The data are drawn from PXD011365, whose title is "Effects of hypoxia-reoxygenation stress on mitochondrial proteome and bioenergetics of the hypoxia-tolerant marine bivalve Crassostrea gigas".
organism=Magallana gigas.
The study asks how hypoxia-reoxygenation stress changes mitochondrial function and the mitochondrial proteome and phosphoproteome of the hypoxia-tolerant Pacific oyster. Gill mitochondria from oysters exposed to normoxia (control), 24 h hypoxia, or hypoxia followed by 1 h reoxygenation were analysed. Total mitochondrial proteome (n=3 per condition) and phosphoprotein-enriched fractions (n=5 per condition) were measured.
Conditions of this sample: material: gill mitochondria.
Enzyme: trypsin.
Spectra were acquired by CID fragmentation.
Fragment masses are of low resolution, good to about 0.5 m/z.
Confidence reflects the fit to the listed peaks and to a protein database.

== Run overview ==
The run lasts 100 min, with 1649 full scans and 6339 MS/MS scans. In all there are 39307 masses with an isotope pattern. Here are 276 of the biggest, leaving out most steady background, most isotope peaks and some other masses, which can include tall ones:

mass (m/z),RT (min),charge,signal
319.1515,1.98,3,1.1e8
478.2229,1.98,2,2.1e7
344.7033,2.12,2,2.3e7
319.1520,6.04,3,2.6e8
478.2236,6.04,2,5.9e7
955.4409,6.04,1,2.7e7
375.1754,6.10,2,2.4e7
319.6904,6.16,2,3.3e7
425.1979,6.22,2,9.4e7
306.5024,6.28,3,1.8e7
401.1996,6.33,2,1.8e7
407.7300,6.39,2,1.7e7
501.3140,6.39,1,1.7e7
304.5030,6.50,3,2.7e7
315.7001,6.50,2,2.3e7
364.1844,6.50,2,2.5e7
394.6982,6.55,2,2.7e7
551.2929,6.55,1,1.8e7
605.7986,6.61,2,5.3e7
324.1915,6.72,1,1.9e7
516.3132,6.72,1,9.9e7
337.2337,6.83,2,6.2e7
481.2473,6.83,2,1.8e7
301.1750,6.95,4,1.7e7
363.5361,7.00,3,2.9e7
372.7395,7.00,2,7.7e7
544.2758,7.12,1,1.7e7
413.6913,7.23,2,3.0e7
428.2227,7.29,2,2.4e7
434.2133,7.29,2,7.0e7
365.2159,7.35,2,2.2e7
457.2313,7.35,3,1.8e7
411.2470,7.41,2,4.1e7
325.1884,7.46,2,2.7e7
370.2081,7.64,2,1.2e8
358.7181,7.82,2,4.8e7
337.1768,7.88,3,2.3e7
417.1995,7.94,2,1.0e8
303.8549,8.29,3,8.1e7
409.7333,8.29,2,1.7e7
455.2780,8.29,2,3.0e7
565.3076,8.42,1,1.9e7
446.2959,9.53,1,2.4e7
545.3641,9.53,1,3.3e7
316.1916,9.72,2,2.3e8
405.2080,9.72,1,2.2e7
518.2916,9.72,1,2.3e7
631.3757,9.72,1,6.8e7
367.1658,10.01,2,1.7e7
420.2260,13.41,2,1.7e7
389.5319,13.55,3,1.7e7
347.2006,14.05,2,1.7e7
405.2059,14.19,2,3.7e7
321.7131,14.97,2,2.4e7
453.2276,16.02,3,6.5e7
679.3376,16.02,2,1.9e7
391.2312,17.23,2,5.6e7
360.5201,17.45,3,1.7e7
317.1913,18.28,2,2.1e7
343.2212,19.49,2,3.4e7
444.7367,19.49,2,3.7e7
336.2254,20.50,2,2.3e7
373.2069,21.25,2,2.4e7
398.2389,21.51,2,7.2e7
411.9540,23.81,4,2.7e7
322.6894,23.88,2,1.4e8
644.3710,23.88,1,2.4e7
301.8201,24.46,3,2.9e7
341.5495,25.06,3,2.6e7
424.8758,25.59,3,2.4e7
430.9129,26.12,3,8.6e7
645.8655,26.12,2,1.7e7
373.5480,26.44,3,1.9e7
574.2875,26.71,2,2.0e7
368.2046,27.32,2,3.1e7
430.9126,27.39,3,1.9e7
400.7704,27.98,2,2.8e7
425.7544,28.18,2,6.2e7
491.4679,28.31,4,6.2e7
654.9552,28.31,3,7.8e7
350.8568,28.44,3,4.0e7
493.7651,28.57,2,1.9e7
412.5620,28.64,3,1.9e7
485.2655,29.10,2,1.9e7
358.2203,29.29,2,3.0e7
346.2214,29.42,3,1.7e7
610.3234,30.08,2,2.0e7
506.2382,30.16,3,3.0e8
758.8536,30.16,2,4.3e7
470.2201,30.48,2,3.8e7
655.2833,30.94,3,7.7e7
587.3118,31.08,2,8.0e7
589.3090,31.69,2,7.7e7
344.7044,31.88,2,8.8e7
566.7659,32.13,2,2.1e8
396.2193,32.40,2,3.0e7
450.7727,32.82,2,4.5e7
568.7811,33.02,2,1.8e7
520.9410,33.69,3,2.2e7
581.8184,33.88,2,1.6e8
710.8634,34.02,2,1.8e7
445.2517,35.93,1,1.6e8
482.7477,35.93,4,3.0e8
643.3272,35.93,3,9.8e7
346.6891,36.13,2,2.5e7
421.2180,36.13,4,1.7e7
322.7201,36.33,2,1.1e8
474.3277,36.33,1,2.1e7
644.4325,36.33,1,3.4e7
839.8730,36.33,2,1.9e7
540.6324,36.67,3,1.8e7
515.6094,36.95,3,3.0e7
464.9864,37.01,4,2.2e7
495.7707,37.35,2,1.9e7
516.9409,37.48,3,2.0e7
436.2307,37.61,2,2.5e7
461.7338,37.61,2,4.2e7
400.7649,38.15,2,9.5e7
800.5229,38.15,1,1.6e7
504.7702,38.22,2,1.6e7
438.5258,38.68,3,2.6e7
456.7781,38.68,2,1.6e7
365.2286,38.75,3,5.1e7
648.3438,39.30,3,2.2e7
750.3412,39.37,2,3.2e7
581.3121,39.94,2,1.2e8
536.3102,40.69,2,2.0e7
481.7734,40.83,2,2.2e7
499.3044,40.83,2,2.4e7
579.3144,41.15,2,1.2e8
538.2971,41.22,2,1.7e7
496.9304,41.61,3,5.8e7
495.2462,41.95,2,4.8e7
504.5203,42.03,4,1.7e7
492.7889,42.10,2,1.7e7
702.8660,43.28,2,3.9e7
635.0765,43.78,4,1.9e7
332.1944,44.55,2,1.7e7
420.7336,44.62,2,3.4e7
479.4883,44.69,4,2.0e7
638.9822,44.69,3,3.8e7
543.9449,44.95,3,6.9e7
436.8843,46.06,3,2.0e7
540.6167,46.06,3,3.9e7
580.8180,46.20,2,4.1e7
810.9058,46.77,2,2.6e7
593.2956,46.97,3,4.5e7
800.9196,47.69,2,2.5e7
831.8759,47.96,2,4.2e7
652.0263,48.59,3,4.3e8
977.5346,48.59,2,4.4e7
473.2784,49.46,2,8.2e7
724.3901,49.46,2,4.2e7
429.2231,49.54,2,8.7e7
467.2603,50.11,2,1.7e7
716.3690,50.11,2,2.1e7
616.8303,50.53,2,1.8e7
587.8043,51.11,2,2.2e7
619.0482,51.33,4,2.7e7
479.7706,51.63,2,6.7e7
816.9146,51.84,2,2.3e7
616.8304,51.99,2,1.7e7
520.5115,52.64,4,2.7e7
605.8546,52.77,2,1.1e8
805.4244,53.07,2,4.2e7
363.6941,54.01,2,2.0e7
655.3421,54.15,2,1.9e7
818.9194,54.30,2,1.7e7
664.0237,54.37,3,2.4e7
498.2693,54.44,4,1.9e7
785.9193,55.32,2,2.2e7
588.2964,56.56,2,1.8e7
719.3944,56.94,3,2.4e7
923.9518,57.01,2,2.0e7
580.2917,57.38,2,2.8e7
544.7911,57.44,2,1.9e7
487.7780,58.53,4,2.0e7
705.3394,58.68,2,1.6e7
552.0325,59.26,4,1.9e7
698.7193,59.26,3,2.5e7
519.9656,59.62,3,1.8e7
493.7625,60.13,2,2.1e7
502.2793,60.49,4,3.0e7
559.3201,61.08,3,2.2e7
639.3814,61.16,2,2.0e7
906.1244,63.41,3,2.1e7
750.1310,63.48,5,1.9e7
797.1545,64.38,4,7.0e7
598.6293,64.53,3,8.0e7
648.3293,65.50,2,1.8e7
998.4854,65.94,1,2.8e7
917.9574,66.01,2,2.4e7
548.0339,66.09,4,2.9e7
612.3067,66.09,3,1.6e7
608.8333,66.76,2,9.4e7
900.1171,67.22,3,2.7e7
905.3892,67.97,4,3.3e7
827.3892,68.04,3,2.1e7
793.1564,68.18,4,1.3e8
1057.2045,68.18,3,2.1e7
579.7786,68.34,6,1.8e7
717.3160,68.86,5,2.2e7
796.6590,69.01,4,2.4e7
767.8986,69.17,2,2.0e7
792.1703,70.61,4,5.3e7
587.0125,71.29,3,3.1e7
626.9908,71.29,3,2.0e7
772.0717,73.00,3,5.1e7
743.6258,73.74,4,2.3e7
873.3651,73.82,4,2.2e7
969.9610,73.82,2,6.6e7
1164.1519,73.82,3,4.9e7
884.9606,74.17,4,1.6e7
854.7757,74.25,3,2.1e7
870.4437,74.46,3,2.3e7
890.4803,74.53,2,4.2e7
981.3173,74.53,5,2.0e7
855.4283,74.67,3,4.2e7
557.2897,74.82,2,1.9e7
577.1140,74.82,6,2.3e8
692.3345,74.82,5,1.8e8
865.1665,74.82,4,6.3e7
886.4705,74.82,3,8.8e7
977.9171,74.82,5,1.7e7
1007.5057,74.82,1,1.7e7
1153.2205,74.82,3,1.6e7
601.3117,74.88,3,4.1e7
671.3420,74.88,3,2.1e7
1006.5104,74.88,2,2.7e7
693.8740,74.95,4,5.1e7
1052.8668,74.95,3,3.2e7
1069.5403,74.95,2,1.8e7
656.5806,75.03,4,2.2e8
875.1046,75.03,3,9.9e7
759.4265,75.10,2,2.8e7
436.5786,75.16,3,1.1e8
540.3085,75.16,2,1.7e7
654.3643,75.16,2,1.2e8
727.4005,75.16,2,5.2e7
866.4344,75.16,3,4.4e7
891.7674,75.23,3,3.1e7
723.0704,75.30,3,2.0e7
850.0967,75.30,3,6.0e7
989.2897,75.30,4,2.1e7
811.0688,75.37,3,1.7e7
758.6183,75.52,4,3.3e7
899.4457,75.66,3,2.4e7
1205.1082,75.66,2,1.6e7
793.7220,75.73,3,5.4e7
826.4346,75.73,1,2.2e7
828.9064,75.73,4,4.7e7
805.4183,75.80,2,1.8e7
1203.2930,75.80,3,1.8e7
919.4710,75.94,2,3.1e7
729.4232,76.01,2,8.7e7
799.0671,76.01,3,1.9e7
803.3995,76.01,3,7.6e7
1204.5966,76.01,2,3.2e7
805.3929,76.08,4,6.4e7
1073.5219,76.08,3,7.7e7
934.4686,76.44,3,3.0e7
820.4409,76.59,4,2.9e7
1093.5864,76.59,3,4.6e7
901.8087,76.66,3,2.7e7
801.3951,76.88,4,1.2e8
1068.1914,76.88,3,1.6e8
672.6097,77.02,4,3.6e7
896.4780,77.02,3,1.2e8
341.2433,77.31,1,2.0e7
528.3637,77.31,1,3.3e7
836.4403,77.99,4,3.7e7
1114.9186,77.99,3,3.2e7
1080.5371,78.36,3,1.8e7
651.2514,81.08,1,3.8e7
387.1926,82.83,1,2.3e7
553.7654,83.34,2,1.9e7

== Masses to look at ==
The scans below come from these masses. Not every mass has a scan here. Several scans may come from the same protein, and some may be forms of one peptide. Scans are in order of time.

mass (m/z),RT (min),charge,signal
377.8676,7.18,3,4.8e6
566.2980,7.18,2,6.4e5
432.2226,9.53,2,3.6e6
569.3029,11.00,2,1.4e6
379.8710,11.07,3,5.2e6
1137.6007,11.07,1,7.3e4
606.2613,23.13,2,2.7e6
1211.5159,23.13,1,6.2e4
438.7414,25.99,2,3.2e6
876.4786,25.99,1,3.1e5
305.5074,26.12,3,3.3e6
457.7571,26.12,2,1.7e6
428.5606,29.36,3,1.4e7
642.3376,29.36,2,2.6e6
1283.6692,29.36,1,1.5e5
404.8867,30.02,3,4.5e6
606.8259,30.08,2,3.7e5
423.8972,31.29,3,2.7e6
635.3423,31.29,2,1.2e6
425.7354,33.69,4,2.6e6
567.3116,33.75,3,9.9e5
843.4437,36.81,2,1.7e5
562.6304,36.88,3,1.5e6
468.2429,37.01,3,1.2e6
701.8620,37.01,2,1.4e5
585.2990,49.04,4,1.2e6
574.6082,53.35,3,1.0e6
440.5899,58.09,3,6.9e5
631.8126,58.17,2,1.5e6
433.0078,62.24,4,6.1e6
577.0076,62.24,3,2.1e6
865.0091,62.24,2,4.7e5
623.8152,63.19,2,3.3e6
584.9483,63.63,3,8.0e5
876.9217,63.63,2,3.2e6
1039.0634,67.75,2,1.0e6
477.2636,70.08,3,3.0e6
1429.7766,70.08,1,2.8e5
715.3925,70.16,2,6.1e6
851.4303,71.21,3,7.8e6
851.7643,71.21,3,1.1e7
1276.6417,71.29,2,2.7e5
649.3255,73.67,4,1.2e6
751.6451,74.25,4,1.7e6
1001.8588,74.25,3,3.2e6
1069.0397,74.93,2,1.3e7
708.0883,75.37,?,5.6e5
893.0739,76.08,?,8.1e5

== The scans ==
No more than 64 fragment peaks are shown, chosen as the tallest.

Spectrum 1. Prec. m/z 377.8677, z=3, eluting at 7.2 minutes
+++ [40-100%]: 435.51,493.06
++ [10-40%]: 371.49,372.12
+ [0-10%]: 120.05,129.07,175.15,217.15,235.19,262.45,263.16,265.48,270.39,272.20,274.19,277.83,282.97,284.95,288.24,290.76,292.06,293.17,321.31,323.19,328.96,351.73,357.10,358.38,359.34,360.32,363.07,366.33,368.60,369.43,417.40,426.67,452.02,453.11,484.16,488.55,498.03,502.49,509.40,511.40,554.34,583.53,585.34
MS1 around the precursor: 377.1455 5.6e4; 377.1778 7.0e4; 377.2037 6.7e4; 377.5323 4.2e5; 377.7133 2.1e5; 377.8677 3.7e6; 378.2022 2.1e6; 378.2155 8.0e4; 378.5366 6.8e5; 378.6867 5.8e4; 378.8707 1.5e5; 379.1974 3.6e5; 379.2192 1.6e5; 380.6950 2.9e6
Peak identities: 359.34 -> y_3+, 585.34 -> y_5+, 371.49 -> y_6++, 435.51 -> y_7++, 493.06 -> y_8++, 263.16 -> b_2+, 274.19 -> b_4++, 235.19 -> a_2+, 372.12 -> precursor-H2O+++, 120.05 -> imm. F
Peptide call: FDKRPESPR - very high
From: Lipase domain-containing protein (A0A8W8J715, Magallana gigas)

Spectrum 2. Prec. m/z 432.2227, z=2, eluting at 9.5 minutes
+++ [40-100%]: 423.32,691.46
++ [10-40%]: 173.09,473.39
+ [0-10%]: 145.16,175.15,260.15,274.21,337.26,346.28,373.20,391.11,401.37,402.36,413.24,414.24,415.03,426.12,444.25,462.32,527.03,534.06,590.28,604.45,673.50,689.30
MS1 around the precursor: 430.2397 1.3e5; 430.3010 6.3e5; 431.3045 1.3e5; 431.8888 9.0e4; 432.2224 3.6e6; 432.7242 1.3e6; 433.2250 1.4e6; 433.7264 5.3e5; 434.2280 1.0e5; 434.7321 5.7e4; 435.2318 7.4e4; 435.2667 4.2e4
Peak identities: 274.21 -> y_2+, 402.36 -> y_3+, 473.39 -> y_4+, 604.45 -> y_5+, 691.46 -> y_6+, 346.28 -> y_6++, 173.09 -> b_2+, 260.15 -> b_3+, 337.26 -> y_6-H2O++, 373.20 -> b_4-H2O+, 145.16 -> a_2+, 423.32 -> precursor-H2O++
Peptide call: TASMAQVR - very high
From: 2-amino-3-ketobutyrate coenzyme A ligase, mitochondrial (A0A8W8N4Y9, Magallana gigas)

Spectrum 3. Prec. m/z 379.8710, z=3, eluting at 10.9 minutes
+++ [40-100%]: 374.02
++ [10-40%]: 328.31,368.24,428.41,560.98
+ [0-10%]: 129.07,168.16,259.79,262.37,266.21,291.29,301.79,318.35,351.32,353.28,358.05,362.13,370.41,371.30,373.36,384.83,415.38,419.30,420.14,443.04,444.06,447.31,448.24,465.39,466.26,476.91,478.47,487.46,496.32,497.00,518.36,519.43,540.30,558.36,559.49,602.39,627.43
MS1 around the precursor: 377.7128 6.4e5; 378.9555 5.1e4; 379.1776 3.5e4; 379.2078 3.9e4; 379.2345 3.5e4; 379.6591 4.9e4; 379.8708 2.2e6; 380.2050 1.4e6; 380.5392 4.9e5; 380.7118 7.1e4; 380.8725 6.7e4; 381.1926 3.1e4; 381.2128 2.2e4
Peak identities: 419.30 -> y_4+, 518.36 -> y_5+, 328.31 -> y_6++, 384.83 -> y_7++, 428.41 -> y_8++, 476.91 -> y_9++, 370.41 -> b_4+, 353.28 -> b_4-NH3+, 465.39 -> b_5-H2O+, 602.39 -> b_6-H2O+, 301.79 -> b_6-H2O++, 374.02 -> precursor-H2O+++, 371.30 -> b_4+ M+1, 420.14 -> y_4+ M+1, 519.43 -> y_5+ M+1
Peptide call: QGPSIHVQGSK - very high
From: 2-amino-3-ketobutyrate coenzyme A ligase, mitochondrial (A0A8W8N4Y9, Magallana gigas)

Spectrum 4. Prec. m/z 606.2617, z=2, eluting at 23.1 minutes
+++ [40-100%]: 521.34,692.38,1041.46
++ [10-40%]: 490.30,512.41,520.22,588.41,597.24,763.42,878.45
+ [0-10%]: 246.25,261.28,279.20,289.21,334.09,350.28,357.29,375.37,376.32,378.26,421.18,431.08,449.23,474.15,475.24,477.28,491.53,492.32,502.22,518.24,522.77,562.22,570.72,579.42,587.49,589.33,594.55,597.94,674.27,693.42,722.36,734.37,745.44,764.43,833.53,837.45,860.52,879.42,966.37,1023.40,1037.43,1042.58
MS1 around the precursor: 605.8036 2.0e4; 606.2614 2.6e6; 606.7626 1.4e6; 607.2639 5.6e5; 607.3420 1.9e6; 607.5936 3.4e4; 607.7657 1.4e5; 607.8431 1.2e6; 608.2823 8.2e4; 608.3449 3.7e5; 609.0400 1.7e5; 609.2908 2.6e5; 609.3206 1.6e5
Peak identities: 246.25 -> y_2+, 375.37 -> y_3+, 490.30 -> y_4+, 692.38 -> y_6+, 763.42 -> y_7+, 878.45 -> y_8+, 1041.46 -> y_9+, 521.34 -> y_9++, 334.09 -> b_3+, 449.23 -> b_4+, 520.22 -> b_5+, 722.36 -> b_7+, 837.45 -> b_8+, 966.37 -> b_9+, 1037.43 -> b_10+, 357.29 -> y_3-H2O+, 588.41 -> y_5-NH3+, 745.44 -> y_7-H2O+, 860.52 -> y_8-H2O+, 1023.40 -> y_9-H2O+, 512.41 -> y_9-H2O++, 502.22 -> b_5-H2O+, 492.32 -> a_5+, 597.24 -> precursor-H2O++, 376.32 -> y_3+ M+1, 693.42 -> y_6+ M+1, 764.43 -> y_7+ M+1, 879.42 -> y_8+ M+1, 1042.58 -> y_9+ M+1
Peptide call: AVYDASDDEAR - very high
From: hydroxyacid-oxoacid transhydrogenase (A0A8W8N6S3, Magallana gigas)

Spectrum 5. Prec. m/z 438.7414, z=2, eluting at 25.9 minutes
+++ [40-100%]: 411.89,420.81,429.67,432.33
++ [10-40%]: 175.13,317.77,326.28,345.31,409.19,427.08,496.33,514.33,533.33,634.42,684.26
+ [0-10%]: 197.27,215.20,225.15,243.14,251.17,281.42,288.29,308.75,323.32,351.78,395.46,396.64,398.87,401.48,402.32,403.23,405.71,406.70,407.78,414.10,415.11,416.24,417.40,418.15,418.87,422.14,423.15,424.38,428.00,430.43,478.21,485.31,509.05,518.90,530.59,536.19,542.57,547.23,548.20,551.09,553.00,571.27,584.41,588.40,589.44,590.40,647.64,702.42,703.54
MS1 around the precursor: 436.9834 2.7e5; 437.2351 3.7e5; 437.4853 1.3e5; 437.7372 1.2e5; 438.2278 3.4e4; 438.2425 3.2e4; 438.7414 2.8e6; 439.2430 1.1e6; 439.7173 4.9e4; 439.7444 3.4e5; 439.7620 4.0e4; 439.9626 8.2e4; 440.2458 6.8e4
Peak identities: 175.13 -> y_1+, 288.29 -> y_2+, 345.31 -> y_3+, 432.33 -> y_4+, 533.33 -> y_5+, 634.42 -> y_6+, 317.77 -> y_6++, 243.14 -> b_2+, 589.44 -> b_6+, 702.42 -> b_7+, 326.28 -> b_3-H2O+, 514.33 -> b_5-H2O+, 571.27 -> b_6-H2O+, 215.20 -> a_2+, 429.67 -> precursor-H2O++, 590.40 -> b_6+ M+1, 703.54 -> b_7+ M+1
Peptide call: EITTSGLR - very high
From: NADH dehydrogenase [ubiquinone] flavoprotein 1, mitochondrial (CGI_10024081, K1QFP5, Magallana gigas)

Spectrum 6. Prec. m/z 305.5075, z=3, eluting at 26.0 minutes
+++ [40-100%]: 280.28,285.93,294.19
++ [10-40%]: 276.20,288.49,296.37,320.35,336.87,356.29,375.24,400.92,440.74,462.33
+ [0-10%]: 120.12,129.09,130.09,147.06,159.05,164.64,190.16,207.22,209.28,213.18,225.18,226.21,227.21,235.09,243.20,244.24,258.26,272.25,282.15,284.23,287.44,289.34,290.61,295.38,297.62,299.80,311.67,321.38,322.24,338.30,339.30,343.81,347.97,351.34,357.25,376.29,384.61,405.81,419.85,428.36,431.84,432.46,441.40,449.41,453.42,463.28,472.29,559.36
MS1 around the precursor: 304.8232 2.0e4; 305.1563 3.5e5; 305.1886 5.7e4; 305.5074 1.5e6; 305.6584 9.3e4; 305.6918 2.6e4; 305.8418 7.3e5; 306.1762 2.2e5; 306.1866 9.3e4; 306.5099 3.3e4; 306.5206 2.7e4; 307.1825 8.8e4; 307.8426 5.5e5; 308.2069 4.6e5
Peak identities: 276.20 -> y_2+, 462.33 -> y_3+, 559.36 -> y_4+, 280.28 -> y_4++, 336.87 -> y_5++, 400.92 -> y_6++, 243.20 -> b_2+, 356.29 -> b_3+, 320.35 -> b_5++, 226.21 -> b_2-NH3+, 338.30 -> b_3-H2O+, 357.25 -> b_3+ M+1, 463.28 -> y_3+ M+1
Peptide call: NKIPWEK - high
From: Lipase domain-containing protein (A0A8W8J715, Magallana gigas)

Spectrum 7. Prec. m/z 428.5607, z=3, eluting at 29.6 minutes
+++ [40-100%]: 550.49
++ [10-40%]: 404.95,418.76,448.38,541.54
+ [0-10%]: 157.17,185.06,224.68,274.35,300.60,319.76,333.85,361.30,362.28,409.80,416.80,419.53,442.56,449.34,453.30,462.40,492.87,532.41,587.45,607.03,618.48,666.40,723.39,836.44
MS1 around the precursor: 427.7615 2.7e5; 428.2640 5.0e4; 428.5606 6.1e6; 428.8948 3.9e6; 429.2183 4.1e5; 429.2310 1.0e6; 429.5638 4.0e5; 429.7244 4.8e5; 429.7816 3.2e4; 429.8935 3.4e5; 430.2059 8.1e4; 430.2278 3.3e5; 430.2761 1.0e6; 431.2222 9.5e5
Peak identities: 361.30 -> y_3+, 448.38 -> y_4+, 618.48 -> y_6+, 492.87 -> y_10++, 550.49 -> y_11++, 607.03 -> y_12++, 404.95 -> y_12+++, 185.06 -> b_2+, 666.40 -> b_7+, 723.39 -> b_8+, 836.44 -> b_9+, 418.76 -> b_9++, 462.40 -> b_10++, 541.54 -> y_11-H2O++, 409.80 -> b_9-H2O++, 362.28 -> y_3+ M+1, 449.34 -> y_4+ M+1
Peptide call: ALDTHGAGLSSVR - very high
From: 2-amino-3-ketobutyrate coenzyme A ligase, mitochondrial (A0A8W8N4Y9, Magallana gigas)

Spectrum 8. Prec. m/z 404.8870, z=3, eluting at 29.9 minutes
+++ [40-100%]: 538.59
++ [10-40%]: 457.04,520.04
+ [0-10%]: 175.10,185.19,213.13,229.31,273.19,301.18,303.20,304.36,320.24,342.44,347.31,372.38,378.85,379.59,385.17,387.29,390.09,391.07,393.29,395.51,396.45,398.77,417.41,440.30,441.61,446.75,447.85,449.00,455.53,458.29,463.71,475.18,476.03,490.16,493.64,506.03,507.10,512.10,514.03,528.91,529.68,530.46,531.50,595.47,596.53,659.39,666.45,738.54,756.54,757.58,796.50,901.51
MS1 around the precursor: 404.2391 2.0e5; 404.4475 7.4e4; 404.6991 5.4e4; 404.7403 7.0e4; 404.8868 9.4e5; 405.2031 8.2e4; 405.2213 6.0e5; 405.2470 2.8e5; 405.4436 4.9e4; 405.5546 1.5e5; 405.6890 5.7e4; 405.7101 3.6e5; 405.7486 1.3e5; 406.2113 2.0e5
Peak identities: 175.10 -> y_1+, 417.41 -> y_3+, 530.46 -> y_4+, 756.54 -> y_6+, 378.85 -> y_6++, 457.04 -> y_7++, 538.59 -> y_8++, 301.18 -> b_2+, 342.44 -> b_5++, 398.77 -> b_6++, 455.53 -> b_7++, 520.04 -> b_8++, 531.50 -> y_4+ M+1, 757.58 -> y_6+ M+1
Peptide call: HYRPELLER - very high
From: NADH dehydrogenase [ubiquinone] flavoprotein 1, mitochondrial (CGI_10024081, K1QFP5, Magallana gigas)

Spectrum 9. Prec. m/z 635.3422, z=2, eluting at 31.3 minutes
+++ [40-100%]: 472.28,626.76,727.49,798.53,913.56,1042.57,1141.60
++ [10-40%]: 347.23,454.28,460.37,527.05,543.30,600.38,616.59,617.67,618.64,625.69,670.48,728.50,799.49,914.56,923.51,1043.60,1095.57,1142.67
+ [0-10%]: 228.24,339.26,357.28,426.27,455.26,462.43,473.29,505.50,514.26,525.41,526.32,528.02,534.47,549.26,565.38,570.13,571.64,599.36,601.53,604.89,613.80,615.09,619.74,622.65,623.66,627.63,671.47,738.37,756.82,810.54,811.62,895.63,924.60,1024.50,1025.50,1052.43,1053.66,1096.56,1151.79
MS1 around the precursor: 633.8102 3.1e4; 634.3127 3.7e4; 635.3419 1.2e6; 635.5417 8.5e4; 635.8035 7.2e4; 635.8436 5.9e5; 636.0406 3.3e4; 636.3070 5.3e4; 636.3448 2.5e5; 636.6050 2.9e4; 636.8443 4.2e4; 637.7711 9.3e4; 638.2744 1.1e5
Peak identities: 347.23 -> y_3+, 460.37 -> y_4+, 670.48 -> y_6+, 727.49 -> y_7+, 798.53 -> y_8+, 913.56 -> y_9+, 1042.57 -> y_10+, 1141.60 -> y_11+, 228.24 -> b_2+, 357.28 -> b_3+, 472.28 -> b_4+, 543.30 -> b_5+, 600.38 -> b_6+, 810.54 -> b_8+, 923.51 -> b_9+, 1095.57 -> b_11+, 1024.50 -> y_10-H2O+, 339.26 -> b_3-H2O+, 454.28 -> b_4-H2O+, 525.41 -> b_5-H2O+, 626.76 -> precursor-H2O++, 473.29 -> b_4+ M+1, 601.53 -> b_6+ M+1, 671.47 -> y_6+ M+1, 728.50 -> y_7+ M+1, 799.49 -> y_8+ M+1, 811.62 -> b_8+ M+1, 914.56 -> y_9+ M+1, 924.60 -> b_9+ M+1, 1043.60 -> y_10+ M+1, 1096.56 -> b_11+ M+1, 1142.67 -> y_11+ M+1
Peptide call: KVEDAGPILGDR - very high
From: hydroxyacid-oxoacid transhydrogenase (A0A8W8N6S3, Magallana gigas)

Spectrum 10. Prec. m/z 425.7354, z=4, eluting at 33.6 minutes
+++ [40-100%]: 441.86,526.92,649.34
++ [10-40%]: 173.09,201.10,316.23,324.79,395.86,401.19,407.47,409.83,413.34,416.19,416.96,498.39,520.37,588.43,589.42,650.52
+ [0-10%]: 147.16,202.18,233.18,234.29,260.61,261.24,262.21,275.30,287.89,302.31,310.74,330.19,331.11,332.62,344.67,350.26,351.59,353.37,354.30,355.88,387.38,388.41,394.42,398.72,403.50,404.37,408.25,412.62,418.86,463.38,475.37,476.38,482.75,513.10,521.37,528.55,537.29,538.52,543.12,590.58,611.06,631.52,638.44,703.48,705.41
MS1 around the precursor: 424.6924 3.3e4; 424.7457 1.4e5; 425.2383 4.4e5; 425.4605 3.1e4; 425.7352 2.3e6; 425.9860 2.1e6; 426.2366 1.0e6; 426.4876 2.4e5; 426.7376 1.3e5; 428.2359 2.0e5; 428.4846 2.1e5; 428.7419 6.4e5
Peak identities: 147.16 -> y_1+, 275.30 -> y_3+, 475.37 -> y_5+, 441.86 -> y_10++, 498.39 -> y_11++, 332.62 -> y_11+++, 526.92 -> y_12++, 351.59 -> y_12+++, 350.26 -> b_3+, 463.38 -> b_4+, 520.37 -> b_5+, 324.79 -> b_6++, 705.41 -> b_7+, 409.83 -> b_8++, 649.34 -> b_14++, 413.34 -> y_9++ or y_14+++, 521.37 -> b_5+ M+1
Peptide call: VHLIGQGLGAHAAAEAGK - very high
From: Lipase domain-containing protein (A0A8W8J715, Magallana gigas)

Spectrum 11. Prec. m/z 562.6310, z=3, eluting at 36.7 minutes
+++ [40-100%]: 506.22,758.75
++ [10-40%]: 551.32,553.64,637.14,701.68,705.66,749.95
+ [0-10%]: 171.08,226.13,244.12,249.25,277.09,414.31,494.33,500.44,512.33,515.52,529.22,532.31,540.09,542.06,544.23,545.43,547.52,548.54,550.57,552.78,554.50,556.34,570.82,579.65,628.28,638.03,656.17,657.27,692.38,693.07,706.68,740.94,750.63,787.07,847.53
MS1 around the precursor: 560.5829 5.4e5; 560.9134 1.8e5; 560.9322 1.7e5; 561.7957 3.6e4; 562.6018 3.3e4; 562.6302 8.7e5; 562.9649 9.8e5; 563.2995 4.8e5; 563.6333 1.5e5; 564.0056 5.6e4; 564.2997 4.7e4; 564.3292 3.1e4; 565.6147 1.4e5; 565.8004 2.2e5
Peak identities: 579.65 -> y_10++, 637.14 -> y_11++, 701.68 -> y_12++, 758.75 -> y_13++, 506.22 -> y_13+++
Peptide call: GLNEDQNTGIEIVRK - high
From: Heat shock protein 60 (A0A8W8MC43, Magallana gigas)

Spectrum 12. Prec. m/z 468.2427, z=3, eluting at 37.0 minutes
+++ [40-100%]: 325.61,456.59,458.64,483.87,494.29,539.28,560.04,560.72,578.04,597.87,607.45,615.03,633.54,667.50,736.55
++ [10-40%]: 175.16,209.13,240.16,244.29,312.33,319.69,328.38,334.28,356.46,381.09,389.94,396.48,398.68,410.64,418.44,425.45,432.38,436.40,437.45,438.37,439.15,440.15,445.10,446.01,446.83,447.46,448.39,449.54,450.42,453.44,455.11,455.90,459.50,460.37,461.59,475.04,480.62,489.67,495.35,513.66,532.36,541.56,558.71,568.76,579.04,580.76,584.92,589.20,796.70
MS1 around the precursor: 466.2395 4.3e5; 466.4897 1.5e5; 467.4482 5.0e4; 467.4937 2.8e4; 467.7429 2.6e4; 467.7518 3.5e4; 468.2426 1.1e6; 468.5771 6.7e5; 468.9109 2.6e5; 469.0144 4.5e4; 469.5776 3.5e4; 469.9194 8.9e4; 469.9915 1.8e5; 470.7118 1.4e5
Peak identities: 175.16 -> y_1+, 312.33 -> y_2+, 425.45 -> y_3+, 539.28 -> y_4+, 667.50 -> y_5+, 796.70 -> y_6+, 483.87 -> y_8++, 541.56 -> y_9++, 597.87 -> y_10++, 633.54 -> y_11++, 209.13 -> b_2+, 437.45 -> b_4+, 494.29 -> b_5+, 607.45 -> b_6+, 736.55 -> b_7+, 615.03 -> b_11++, 438.37 -> b_4+ M+1, 495.35 -> b_5+ M+1
Peptide call: HALDGLEQNLHR - very high
From: Peptidase S54 rhomboid domain-containing protein (A0A8W8KQF2, Magallana gigas)

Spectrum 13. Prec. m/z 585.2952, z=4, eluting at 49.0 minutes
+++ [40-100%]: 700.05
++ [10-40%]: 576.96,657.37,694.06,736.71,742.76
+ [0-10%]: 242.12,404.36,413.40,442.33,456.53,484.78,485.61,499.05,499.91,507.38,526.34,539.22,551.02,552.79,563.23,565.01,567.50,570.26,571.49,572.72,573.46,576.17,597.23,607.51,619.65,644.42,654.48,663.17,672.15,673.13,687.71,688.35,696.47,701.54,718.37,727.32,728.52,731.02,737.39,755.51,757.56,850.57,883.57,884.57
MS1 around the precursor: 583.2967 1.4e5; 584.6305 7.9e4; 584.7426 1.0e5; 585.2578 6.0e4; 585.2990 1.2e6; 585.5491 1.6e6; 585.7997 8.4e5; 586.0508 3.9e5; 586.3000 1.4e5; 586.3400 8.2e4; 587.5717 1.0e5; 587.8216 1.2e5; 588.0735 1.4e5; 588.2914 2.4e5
Peak identities: 551.02 -> y_9++, 607.51 -> y_10++, 672.15 -> y_11++, 728.52 -> y_12++, 567.50 -> y_14+++, 657.37 -> y_16+++, 700.05 -> y_17+++, 742.76 -> y_18+++, 242.12 -> b_2+, 563.23 -> b_9++, 737.39 -> b_6-NH3+, 694.06 -> y_17-H2O+++ or y_17-NH3+++, 736.71 -> y_18-H2O+++ or y_18-NH3+++
Peptide call: IQQIRDEIELSTSEYEKEK - high
From: Heat shock protein 60 (A0A8W8MC43, Magallana gigas)

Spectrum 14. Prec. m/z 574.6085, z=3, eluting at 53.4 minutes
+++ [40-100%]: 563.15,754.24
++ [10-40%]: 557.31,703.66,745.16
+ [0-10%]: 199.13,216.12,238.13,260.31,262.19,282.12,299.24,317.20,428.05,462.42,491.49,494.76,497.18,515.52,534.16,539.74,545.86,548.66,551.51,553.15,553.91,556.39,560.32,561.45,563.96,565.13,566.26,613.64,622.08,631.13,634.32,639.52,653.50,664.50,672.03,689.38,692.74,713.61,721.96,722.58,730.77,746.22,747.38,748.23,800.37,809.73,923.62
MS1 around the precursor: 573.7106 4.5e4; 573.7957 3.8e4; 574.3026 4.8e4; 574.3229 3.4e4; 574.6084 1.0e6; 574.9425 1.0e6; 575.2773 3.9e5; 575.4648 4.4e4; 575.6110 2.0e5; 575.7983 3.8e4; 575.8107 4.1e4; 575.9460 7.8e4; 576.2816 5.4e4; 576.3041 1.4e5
Peak identities: 262.19 -> y_2+, 565.13 -> y_9++, 622.08 -> y_10++, 703.66 -> y_11++, 754.24 -> y_12++, 216.12 -> b_2+, 745.16 -> y_12-H2O++, 199.13 -> b_2-NH3+, 721.96 -> b_12-H2O++
Peptide call: SQTYNFFSIDKESR - very high
From: Fibrinogen C-terminal domain-containing protein (A0A8W8KYG4, Magallana gigas)

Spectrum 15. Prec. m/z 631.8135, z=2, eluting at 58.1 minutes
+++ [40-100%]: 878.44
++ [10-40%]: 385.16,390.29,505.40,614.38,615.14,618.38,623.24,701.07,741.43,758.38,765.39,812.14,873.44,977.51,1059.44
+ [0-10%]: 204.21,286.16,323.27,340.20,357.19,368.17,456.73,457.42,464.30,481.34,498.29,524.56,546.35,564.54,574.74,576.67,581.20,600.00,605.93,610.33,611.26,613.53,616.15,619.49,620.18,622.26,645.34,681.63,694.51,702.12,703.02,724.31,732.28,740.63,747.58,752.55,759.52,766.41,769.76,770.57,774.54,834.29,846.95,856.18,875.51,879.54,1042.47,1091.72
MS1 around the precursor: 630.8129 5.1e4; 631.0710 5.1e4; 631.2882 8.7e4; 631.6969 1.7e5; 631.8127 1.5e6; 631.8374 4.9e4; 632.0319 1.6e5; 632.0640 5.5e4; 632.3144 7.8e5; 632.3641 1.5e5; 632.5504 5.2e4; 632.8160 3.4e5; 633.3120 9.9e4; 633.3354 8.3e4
Peak identities: 204.21 -> y_2+, 390.29 -> y_3+, 505.40 -> y_4+, 618.38 -> y_5+, 765.39 -> y_6+, 878.44 -> y_7+, 977.51 -> y_8+, 546.35 -> y_9++, 286.16 -> b_3+, 385.16 -> b_4+, 498.29 -> b_5+, 645.34 -> b_6+, 758.38 -> b_7+, 873.44 -> b_8+, 1059.44 -> b_9+, 368.17 -> b_4-NH3+, 481.34 -> b_5-NH3+, 741.43 -> b_7-NH3+, 1042.47 -> b_9-NH3+, 357.19 -> a_4+, 619.49 -> y_5+ M+1, 759.52 -> b_7+ M+1, 766.41 -> y_6+ M+1, 879.54 -> y_7+ M+1
Peptide call: GNNVLM(ox)IDWGK - very high
From: Lipase domain-containing protein (A0A8W8J715, Magallana gigas)

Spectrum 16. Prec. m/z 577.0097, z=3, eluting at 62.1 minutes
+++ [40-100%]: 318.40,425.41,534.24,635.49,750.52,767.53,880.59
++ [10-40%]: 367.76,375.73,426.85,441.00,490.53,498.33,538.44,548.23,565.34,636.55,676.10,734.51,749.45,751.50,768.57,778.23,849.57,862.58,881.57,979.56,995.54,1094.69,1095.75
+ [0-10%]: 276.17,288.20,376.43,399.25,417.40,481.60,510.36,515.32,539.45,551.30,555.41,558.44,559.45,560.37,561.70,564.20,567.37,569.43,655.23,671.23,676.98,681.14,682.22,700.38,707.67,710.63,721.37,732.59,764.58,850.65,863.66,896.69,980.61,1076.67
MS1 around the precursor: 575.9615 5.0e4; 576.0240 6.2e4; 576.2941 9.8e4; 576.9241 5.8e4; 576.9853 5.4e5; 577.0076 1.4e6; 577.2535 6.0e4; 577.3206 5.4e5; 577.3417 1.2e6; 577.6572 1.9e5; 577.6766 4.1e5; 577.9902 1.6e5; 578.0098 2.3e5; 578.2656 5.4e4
Peak identities: 288.20 -> y_2+, 538.44 -> y_4+, 635.49 -> y_5+, 318.40 -> y_5++, 750.52 -> y_6+, 849.57 -> y_7+, 510.36 -> y_9++, 534.24 -> y_14+++, 399.25 -> b_3+, 710.63 -> b_6+, 767.53 -> b_7+, 880.59 -> b_8+, 441.00 -> b_8++, 979.56 -> b_9+, 490.53 -> b_9++, 1094.69 -> b_10+, 548.23 -> b_10++, 721.37 -> b_13++, 778.23 -> b_14++, 732.59 -> y_6-H2O+, 862.58 -> b_8-H2O+, 1076.67 -> b_10-H2O+, 569.43 -> a_5+, 425.41 -> y_3+ or y_7++, 539.45 -> y_4+ M+1, 636.55 -> y_5+ M+1, 751.50 -> y_6+ M+1, 768.57 -> b_7+ M+1, 850.65 -> y_7+ M+1, 863.66 -> b_8-H2O+ M+1, 881.57 -> b_8+ M+1, 980.61 -> b_9+ M+1, 1095.75 -> b_10+ M+1
Peptide call: EIRPTLGIVDPLHLR - very high
From: hydroxyacid-oxoacid transhydrogenase (A0A8W8N6S3, Magallana gigas)

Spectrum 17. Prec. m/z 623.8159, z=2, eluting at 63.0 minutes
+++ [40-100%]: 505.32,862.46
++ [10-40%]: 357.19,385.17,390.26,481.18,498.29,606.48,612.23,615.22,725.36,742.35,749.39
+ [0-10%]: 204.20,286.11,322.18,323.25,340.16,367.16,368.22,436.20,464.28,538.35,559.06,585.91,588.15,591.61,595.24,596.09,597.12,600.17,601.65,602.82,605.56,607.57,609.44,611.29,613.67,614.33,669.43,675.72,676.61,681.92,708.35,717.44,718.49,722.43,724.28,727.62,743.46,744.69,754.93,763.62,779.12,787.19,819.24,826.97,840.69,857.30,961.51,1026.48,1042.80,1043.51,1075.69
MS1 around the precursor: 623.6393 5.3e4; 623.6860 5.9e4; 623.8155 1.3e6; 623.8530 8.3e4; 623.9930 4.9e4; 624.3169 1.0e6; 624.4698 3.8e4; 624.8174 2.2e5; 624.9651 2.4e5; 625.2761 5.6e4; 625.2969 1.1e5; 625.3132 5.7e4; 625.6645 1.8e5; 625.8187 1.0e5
Compared with scan 15, this peptide measures about 16.00 Da lighter. Recurring here: scan 15's b_3+, b_4+, b_5+, y_2+, y_3+ and y_4+. Moved by the same mass: that scan's b_7+ to 742.35, b_8+ to 857.30, b_9+ to 1043.51, y_6+ to 749.39, y_7+ to 862.46.
Peak identities: 204.20 -> y_2+, 390.26 -> y_3+, 505.32 -> y_4+, 749.39 -> y_6+, 862.46 -> y_7+, 961.51 -> y_8+, 1075.69 -> y_9+, 538.35 -> y_9++, 595.24 -> y_10++, 286.11 -> b_3+, 385.17 -> b_4+, 498.29 -> b_5+, 742.35 -> b_7+, 857.30 -> b_8+, 1043.51 -> b_9+, 367.16 -> b_4-H2O+, 368.22 -> b_4-NH3+, 611.29 -> b_6-H2O+, 612.23 -> b_6-NH3+, 725.36 -> b_7-NH3+, 1026.48 -> b_9-NH3+, 357.19 -> a_4+, 481.18 -> b_5-NH3+ or y_8++, 743.46 -> b_7+ M+1
Peptide call: GNNVLMIDWGK - very high
From: Lipase domain-containing protein (A0A8W8J715, Magallana gigas)

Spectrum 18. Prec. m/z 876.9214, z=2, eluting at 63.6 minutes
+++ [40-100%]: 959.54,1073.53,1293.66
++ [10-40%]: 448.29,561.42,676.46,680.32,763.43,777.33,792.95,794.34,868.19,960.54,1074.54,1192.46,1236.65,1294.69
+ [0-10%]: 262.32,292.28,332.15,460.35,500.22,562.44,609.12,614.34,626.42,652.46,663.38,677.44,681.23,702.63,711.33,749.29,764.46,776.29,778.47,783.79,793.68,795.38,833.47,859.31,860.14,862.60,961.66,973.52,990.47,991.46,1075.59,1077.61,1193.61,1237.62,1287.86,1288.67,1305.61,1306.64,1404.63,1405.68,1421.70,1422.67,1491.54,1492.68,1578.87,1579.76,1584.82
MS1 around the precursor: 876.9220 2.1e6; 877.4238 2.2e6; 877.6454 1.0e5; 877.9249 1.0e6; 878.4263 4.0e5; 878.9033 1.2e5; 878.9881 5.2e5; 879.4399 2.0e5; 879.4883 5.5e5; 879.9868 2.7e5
Peak identities: 262.32 -> y_2+, 448.29 -> y_3+, 561.42 -> y_4+, 676.46 -> y_5+, 763.43 -> y_6+, 862.60 -> y_7+, 959.54 -> y_8+, 1073.53 -> y_9+, 1236.65 -> y_10+, 1293.66 -> y_11+, 1421.70 -> y_12+, 711.33 -> y_12++, 1584.82 -> y_13+, 792.95 -> y_13++, 332.15 -> b_3+, 460.35 -> b_4+, 680.32 -> b_6+, 794.34 -> b_7+, 990.47 -> b_9+, 1077.61 -> b_10+, 1192.46 -> b_11+, 1305.61 -> b_12+, 1578.87 -> b_14+, 1404.63 -> y_12-NH3+, 500.22 -> b_5-NH3+, 663.38 -> b_6-NH3+, 776.29 -> b_7-H2O+, 777.33 -> b_7-NH3+, 973.52 -> b_9-NH3+, 652.46 -> a_6+, 868.19 -> precursor-H2O++, 562.44 -> y_4+ M+1, 677.44 -> y_5+ M+1, 681.23 -> b_6+ M+1, 764.46 -> y_6+ M+1, 778.47 -> b_7-NH3+ M+1, 795.38 -> b_7+ M+1, 960.54 -> y_8+ M+1, 991.46 -> b_9+ M+1, 1074.54 -> y_9+ M+1, 1193.61 -> b_11+ M+1, 1237.62 -> y_10+ M+1, 1294.69 -> y_11+ M+1, 1306.64 -> b_12+ M+1, 1405.68 -> y_12-NH3+ M+1, 1422.67 -> y_12+ M+1, 1579.76 -> b_14+ M+1
Peptide call: PAYQGYNPVSDIWSR - very high
From: hydroxyacid-oxoacid transhydrogenase (A0A8W8N6S3, Magallana gigas)

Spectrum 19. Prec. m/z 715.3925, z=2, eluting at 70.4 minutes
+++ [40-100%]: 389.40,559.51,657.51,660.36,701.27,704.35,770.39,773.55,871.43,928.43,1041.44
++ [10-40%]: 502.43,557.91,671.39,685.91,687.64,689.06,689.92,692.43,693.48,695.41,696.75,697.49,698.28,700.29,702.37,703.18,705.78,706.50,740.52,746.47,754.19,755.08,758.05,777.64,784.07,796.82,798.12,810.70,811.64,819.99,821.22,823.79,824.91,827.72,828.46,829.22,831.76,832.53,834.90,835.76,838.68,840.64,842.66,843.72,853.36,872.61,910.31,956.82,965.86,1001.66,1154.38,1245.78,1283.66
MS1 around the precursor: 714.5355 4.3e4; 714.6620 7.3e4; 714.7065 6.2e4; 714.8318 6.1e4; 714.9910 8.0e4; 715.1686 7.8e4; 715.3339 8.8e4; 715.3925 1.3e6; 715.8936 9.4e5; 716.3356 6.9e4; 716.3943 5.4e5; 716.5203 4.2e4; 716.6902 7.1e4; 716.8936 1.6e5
Peak identities: 389.40 -> y_3+, 502.43 -> y_4+, 559.51 -> y_5+, 660.36 -> y_6+, 773.55 -> y_7+, 872.61 -> y_8+, 1001.66 -> y_9+, 1245.78 -> y_11+, 657.51 -> b_6+, 770.39 -> b_7+, 871.43 -> b_8+, 928.43 -> b_9+, 1041.44 -> b_10+, 1283.66 -> b_12+, 853.36 -> b_8-H2O+, 706.50 -> precursor-H2O++
Peptide call: AIDEEVITGILEK - very high
From: hydroxyacid-oxoacid transhydrogenase (A0A8W8N6S3, Magallana gigas)

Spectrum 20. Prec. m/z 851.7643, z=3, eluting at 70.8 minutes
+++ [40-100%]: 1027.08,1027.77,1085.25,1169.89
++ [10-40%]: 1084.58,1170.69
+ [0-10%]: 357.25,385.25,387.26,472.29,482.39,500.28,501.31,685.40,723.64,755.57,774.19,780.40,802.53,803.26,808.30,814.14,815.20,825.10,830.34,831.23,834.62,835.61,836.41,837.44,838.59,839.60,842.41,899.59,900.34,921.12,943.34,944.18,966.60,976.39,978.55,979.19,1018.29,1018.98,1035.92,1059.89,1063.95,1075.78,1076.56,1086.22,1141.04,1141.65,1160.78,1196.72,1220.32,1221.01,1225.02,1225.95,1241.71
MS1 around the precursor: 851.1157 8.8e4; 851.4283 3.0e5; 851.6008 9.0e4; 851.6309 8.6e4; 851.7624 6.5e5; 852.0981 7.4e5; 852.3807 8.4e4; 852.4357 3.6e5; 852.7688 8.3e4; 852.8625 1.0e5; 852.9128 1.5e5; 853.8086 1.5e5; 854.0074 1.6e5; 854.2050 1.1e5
Peak identities: 899.59 -> y_16++, 978.55 -> y_18++, 1027.08 -> y_19++, 1084.58 -> y_20++, 723.64 -> y_20+++, 1141.04 -> y_21++, 1169.89 -> y_22++, 780.40 -> y_22+++, 1220.32 -> y_23++, 814.14 -> y_23+++, 500.28 -> b_5+, 1241.71 -> b_12+, 357.25 -> a_4+, 501.31 -> b_5+ M+1
Peptide call: ITGLDPASPLFEDTEFGISKESAK via the M+1 peak - high; else ITGLDPASPLFEDTDFAISKESAK via the M+1 peak - very low
From: Lipase domain-containing protein (A0A8W8J715, Magallana gigas)

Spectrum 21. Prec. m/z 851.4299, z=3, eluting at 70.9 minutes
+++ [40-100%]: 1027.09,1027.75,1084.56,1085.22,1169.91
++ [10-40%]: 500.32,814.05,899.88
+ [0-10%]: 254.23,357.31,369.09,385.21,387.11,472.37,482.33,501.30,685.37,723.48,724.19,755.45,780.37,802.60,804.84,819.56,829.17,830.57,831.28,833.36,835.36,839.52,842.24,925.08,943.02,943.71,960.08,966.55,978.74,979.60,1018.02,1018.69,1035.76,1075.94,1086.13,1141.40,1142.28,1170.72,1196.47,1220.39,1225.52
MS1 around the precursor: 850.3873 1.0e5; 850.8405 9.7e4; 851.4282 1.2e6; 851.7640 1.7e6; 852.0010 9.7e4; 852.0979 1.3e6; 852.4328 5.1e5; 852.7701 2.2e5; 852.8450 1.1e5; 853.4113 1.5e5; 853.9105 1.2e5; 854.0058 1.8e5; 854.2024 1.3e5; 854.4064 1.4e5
Peak identities: 899.88 -> y_16++, 943.02 -> y_17++, 978.74 -> y_18++, 1027.09 -> y_19++, 685.37 -> y_19+++, 1084.56 -> y_20++, 723.48 -> y_20+++, 1141.40 -> y_21++, 1169.91 -> y_22++, 780.37 -> y_22+++, 1220.39 -> y_23++, 814.05 -> y_23+++, 500.32 -> b_5+, 482.33 -> b_5-H2O+, 357.31 -> a_4+, 501.30 -> b_5+ M+1
Peptide call: ITGLDPASPLFEDTEFGISKESAK - high
From: Lipase domain-containing protein (A0A8W8J715, Magallana gigas)

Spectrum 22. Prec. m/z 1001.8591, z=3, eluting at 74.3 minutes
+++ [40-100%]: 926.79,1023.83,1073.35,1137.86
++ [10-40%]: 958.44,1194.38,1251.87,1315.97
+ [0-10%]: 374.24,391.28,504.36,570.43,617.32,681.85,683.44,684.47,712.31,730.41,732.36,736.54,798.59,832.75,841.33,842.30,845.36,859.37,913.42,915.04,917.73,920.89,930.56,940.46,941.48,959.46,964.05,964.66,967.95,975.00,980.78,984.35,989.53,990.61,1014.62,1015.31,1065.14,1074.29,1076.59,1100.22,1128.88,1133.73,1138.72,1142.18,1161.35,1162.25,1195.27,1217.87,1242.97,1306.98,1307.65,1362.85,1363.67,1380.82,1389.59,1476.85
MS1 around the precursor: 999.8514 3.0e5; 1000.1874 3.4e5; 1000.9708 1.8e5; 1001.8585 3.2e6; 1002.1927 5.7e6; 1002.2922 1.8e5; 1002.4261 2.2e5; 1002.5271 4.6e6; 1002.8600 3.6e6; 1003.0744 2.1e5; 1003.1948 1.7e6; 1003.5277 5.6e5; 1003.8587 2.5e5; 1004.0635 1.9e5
Peak identities: 570.43 -> y_5+, 683.44 -> y_6+, 917.73 -> y_17++, 1023.83 -> y_19++, 1073.35 -> y_20++, 1137.86 -> y_21++, 1194.38 -> y_22++, 1251.87 -> y_23++, 1315.97 -> y_24++, 926.79 -> y_25+++, 617.32 -> b_5+, 730.41 -> b_6+, 859.37 -> b_7+, 958.44 -> b_8+, 1161.35 -> b_21++, 940.46 -> b_8-H2O+, 941.48 -> b_8-NH3+, 684.47 -> y_6+ M+1, 959.46 -> b_8+ M+1
Peptide call: LIM(ox)QDLEVPDGLTSLGYTKDDIPNLVK - very high
From: hydroxyacid-oxoacid transhydrogenase (A0A8W8N6S3, Magallana gigas)

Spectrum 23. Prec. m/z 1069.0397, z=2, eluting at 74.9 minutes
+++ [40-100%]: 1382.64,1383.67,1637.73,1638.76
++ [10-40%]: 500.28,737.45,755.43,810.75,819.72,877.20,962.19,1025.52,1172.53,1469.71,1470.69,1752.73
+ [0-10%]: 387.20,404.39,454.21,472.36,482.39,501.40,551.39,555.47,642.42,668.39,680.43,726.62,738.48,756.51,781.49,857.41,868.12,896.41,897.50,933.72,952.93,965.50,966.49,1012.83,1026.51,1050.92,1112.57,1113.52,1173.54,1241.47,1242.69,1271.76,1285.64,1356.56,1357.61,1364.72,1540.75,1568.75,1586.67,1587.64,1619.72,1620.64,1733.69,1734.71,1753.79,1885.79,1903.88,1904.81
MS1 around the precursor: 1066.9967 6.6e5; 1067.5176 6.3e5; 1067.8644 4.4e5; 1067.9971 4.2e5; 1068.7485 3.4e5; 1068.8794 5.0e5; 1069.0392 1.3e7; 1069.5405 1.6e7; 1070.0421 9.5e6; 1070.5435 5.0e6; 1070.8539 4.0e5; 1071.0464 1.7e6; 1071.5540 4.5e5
Against scan 21, this peptide measures about 415.20 Da lighter. Recurring here: scan 21's b_5+. Shifted by that mass, divided by the ion's charge: scan 21's y_19++ to 819.72 (y_15++ here), y_20++ to 877.20 (y_16++ here), y_22++ to 962.19 (y_18++ here).
Peak identities: 404.39 -> y_4+, 551.39 -> y_5+, 680.43 -> y_6+, 781.49 -> y_7+, 896.41 -> y_8+, 1025.52 -> y_9+, 1172.53 -> y_10+, 1285.64 -> y_11+, 1382.64 -> y_12+, 1469.71 -> y_13+, 1540.75 -> y_14+, 1637.73 -> y_15+, 819.72 -> y_15++, 1752.73 -> y_16+, 877.20 -> y_16++, 962.19 -> y_18++, 500.28 -> b_5+, 668.39 -> b_7+, 755.43 -> b_8+, 965.50 -> b_10+, 1112.57 -> b_11+, 1356.56 -> b_13+, 1586.67 -> b_15+, 1733.69 -> b_16+, 1903.88 -> b_18+, 387.20 -> y_4-NH3+, 1364.72 -> y_12-H2O+, 1619.72 -> y_15-H2O+, 482.39 -> b_5-H2O+, 737.45 -> b_8-H2O+, 1568.75 -> b_15-H2O+, 1885.79 -> b_18-H2O+, 472.36 -> a_5+, 501.40 -> b_5+ M+1, 738.48 -> b_8-H2O+ M+1, 756.51 -> b_8+ M+1, 897.50 -> y_8+ M+1, 966.49 -> b_10+ M+1, 1026.51 -> y_9+ M+1, 1113.52 -> b_11+ M+1, 1173.54 -> y_10+ M+1, 1357.61 -> b_13+ M+1, 1383.67 -> y_12+ M+1, 1470.69 -> y_13+ M+1, 1587.64 -> b_15+ M+1, 1620.64 -> y_15-H2O+ M+1, 1638.76 -> y_15+ M+1, 1734.71 -> b_16+ M+1, 1753.79 -> y_16+ M+1, 1904.81 -> b_18+ M+1
Peptide call: ITGLDPASPLFEDTEFGISK - very high
From: Lipase domain-containing protein (A0A8W8J715, Magallana gigas)

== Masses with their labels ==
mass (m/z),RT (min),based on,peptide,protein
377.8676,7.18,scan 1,FDKRPESPR,Lipase domain-containing protein (A0A8W8J715)
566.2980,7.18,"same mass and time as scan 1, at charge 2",FDKRPESPR,Lipase domain-containing protein (A0A8W8J715)
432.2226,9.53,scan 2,TASMAQVR,"2-amino-3-ketobutyrate coenzyme A ligase, mitochondrial (A0A8W8N4Y9)"
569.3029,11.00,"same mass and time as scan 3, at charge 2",QGPSIHVQGSK,"2-amino-3-ketobutyrate coenzyme A ligase, mitochondrial (A0A8W8N4Y9)"
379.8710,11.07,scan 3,QGPSIHVQGSK,"2-amino-3-ketobutyrate coenzyme A ligase, mitochondrial (A0A8W8N4Y9)"
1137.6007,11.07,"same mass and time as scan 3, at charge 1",QGPSIHVQGSK,"2-amino-3-ketobutyrate coenzyme A ligase, mitochondrial (A0A8W8N4Y9)"
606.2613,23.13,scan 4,AVYDASDDEAR,hydroxyacid-oxoacid transhydrogenase (A0A8W8N6S3)
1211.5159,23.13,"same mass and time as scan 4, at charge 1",AVYDASDDEAR,hydroxyacid-oxoacid transhydrogenase (A0A8W8N6S3)
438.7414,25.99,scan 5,EITTSGLR,"NADH dehydrogenase [ubiquinone] flavoprotein 1, mitochondrial (K1QFP5)"
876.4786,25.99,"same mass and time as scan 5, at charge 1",EITTSGLR,"NADH dehydrogenase [ubiquinone] flavoprotein 1, mitochondrial (K1QFP5)"
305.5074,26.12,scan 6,NKIPWEK,Lipase domain-containing protein (A0A8W8J715)
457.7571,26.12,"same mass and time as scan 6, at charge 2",NKIPWEK,Lipase domain-containing protein (A0A8W8J715)
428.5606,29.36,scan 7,ALDTHGAGLSSVR,"2-amino-3-ketobutyrate coenzyme A ligase, mitochondrial (A0A8W8N4Y9)"
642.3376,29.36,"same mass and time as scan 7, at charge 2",ALDTHGAGLSSVR,"2-amino-3-ketobutyrate coenzyme A ligase, mitochondrial (A0A8W8N4Y9)"
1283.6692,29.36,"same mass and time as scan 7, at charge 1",ALDTHGAGLSSVR,"2-amino-3-ketobutyrate coenzyme A ligase, mitochondrial (A0A8W8N4Y9)"
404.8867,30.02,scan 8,HYRPELLER,"NADH dehydrogenase [ubiquinone] flavoprotein 1, mitochondrial (K1QFP5)"
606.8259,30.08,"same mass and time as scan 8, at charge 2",HYRPELLER,"NADH dehydrogenase [ubiquinone] flavoprotein 1, mitochondrial (K1QFP5)"
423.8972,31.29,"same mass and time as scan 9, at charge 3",KVEDAGPILGDR,hydroxyacid-oxoacid transhydrogenase (A0A8W8N6S3)
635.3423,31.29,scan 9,KVEDAGPILGDR,hydroxyacid-oxoacid transhydrogenase (A0A8W8N6S3)
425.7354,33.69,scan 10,VHLIGQGLGAHAAAEAGK,Lipase domain-containing protein (A0A8W8J715)
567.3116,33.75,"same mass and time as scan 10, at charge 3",VHLIGQGLGAHAAAEAGK,Lipase domain-containing protein (A0A8W8J715)
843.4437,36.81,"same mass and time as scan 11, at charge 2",GLNEDQNTGIEIVRK,Heat shock protein 60 (A0A8W8MC43)
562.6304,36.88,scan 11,GLNEDQNTGIEIVRK,Heat shock protein 60 (A0A8W8MC43)
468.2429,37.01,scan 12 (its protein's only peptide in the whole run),HALDGLEQNLHR,Peptidase S54 rhomboid domain-containing protein (A0A8W8KQF2) (rests on one peptide)
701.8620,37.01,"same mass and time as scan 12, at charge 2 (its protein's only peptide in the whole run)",HALDGLEQNLHR,Peptidase S54 rhomboid domain-containing protein (A0A8W8KQF2) (rests on one peptide)
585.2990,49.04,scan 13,IQQIRDEIELSTSEYEKEK,Heat shock protein 60 (A0A8W8MC43)
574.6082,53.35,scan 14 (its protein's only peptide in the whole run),SQTYNFFSIDKESR,Fibrinogen C-terminal domain-containing protein (A0A8W8KYG4) (rests on one peptide)
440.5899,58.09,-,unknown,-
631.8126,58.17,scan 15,GNNVLM(ox)IDWGK,Lipase domain-containing protein (A0A8W8J715)
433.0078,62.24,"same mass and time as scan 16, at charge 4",EIRPTLGIVDPLHLR,hydroxyacid-oxoacid transhydrogenase (A0A8W8N6S3)
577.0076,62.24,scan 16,EIRPTLGIVDPLHLR,hydroxyacid-oxoacid transhydrogenase (A0A8W8N6S3)
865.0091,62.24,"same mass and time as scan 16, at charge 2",EIRPTLGIVDPLHLR,hydroxyacid-oxoacid transhydrogenase (A0A8W8N6S3)
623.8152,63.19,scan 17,GNNVLMIDWGK,Lipase domain-containing protein (A0A8W8J715)
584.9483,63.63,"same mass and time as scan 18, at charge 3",PAYQGYNPVSDIWSR,hydroxyacid-oxoacid transhydrogenase (A0A8W8N6S3)
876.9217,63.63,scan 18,PAYQGYNPVSDIWSR,hydroxyacid-oxoacid transhydrogenase (A0A8W8N6S3)
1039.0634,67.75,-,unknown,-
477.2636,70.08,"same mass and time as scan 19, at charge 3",AIDEEVITGILEK,hydroxyacid-oxoacid transhydrogenase (A0A8W8N6S3)
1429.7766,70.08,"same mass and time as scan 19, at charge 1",AIDEEVITGILEK,hydroxyacid-oxoacid transhydrogenase (A0A8W8N6S3)
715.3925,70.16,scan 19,AIDEEVITGILEK,hydroxyacid-oxoacid transhydrogenase (A0A8W8N6S3)
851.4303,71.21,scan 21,ITGLDPASPLFEDTEFGISKESAK,Lipase domain-containing protein (A0A8W8J715)
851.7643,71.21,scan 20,ITGLDPASPLFEDTEFGISKESAK via the M+1 peak,Lipase domain-containing protein (A0A8W8J715)
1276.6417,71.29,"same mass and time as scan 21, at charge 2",ITGLDPASPLFEDTEFGISKESAK,Lipase domain-containing protein (A0A8W8J715)
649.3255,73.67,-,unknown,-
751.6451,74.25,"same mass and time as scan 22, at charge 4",LIM(ox)QDLEVPDGLTSLGYTKDDIPNLVK,hydroxyacid-oxoacid transhydrogenase (A0A8W8N6S3)
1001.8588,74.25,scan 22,LIM(ox)QDLEVPDGLTSLGYTKDDIPNLVK,hydroxyacid-oxoacid transhydrogenase (A0A8W8N6S3)
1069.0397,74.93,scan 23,ITGLDPASPLFEDTEFGISK,Lipase domain-containing protein (A0A8W8J715)
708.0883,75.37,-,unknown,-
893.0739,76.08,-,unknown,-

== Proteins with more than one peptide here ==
- Scans 1, 6, 10, 15, 17, 20, 21 and 23: 6 peptides of Lipase domain-containing protein (A0A8W8J715, Magallana gigas). These scans cover residues 66-74, 132-142, 169-193 and 202-225 of its 353 residues.
- Scans 2, 3 and 7: 3 peptides of 2-amino-3-ketobutyrate coenzyme A ligase, mitochondrial (A0A8W8N4Y9, Magallana gigas). These scans cover residues 22-29, 55-65 and 92-104 of its 421 residues.
- Scans 4, 9, 16, 18, 19 and 22: 6 peptides of hydroxyacid-oxoacid transhydrogenase (A0A8W8N6S3, Magallana gigas). These scans cover residues 216-230, 271-285, 298-308, 396-407, 410-436 and 451-463 of its 468 residues.
- Scans 5 and 8: 2 peptides of NADH dehydrogenase [ubiquinone] flavoprotein 1, mitochondrial (CGI_10024081, K1QFP5, Magallana gigas). These scans cover residues 82-89 and 444-452 of its 466 residues.
- Scans 11 and 13: 2 peptides of Heat shock protein 60 (A0A8W8MC43, Magallana gigas). These scans cover residues 368-386 and 453-467 of its 570 residues.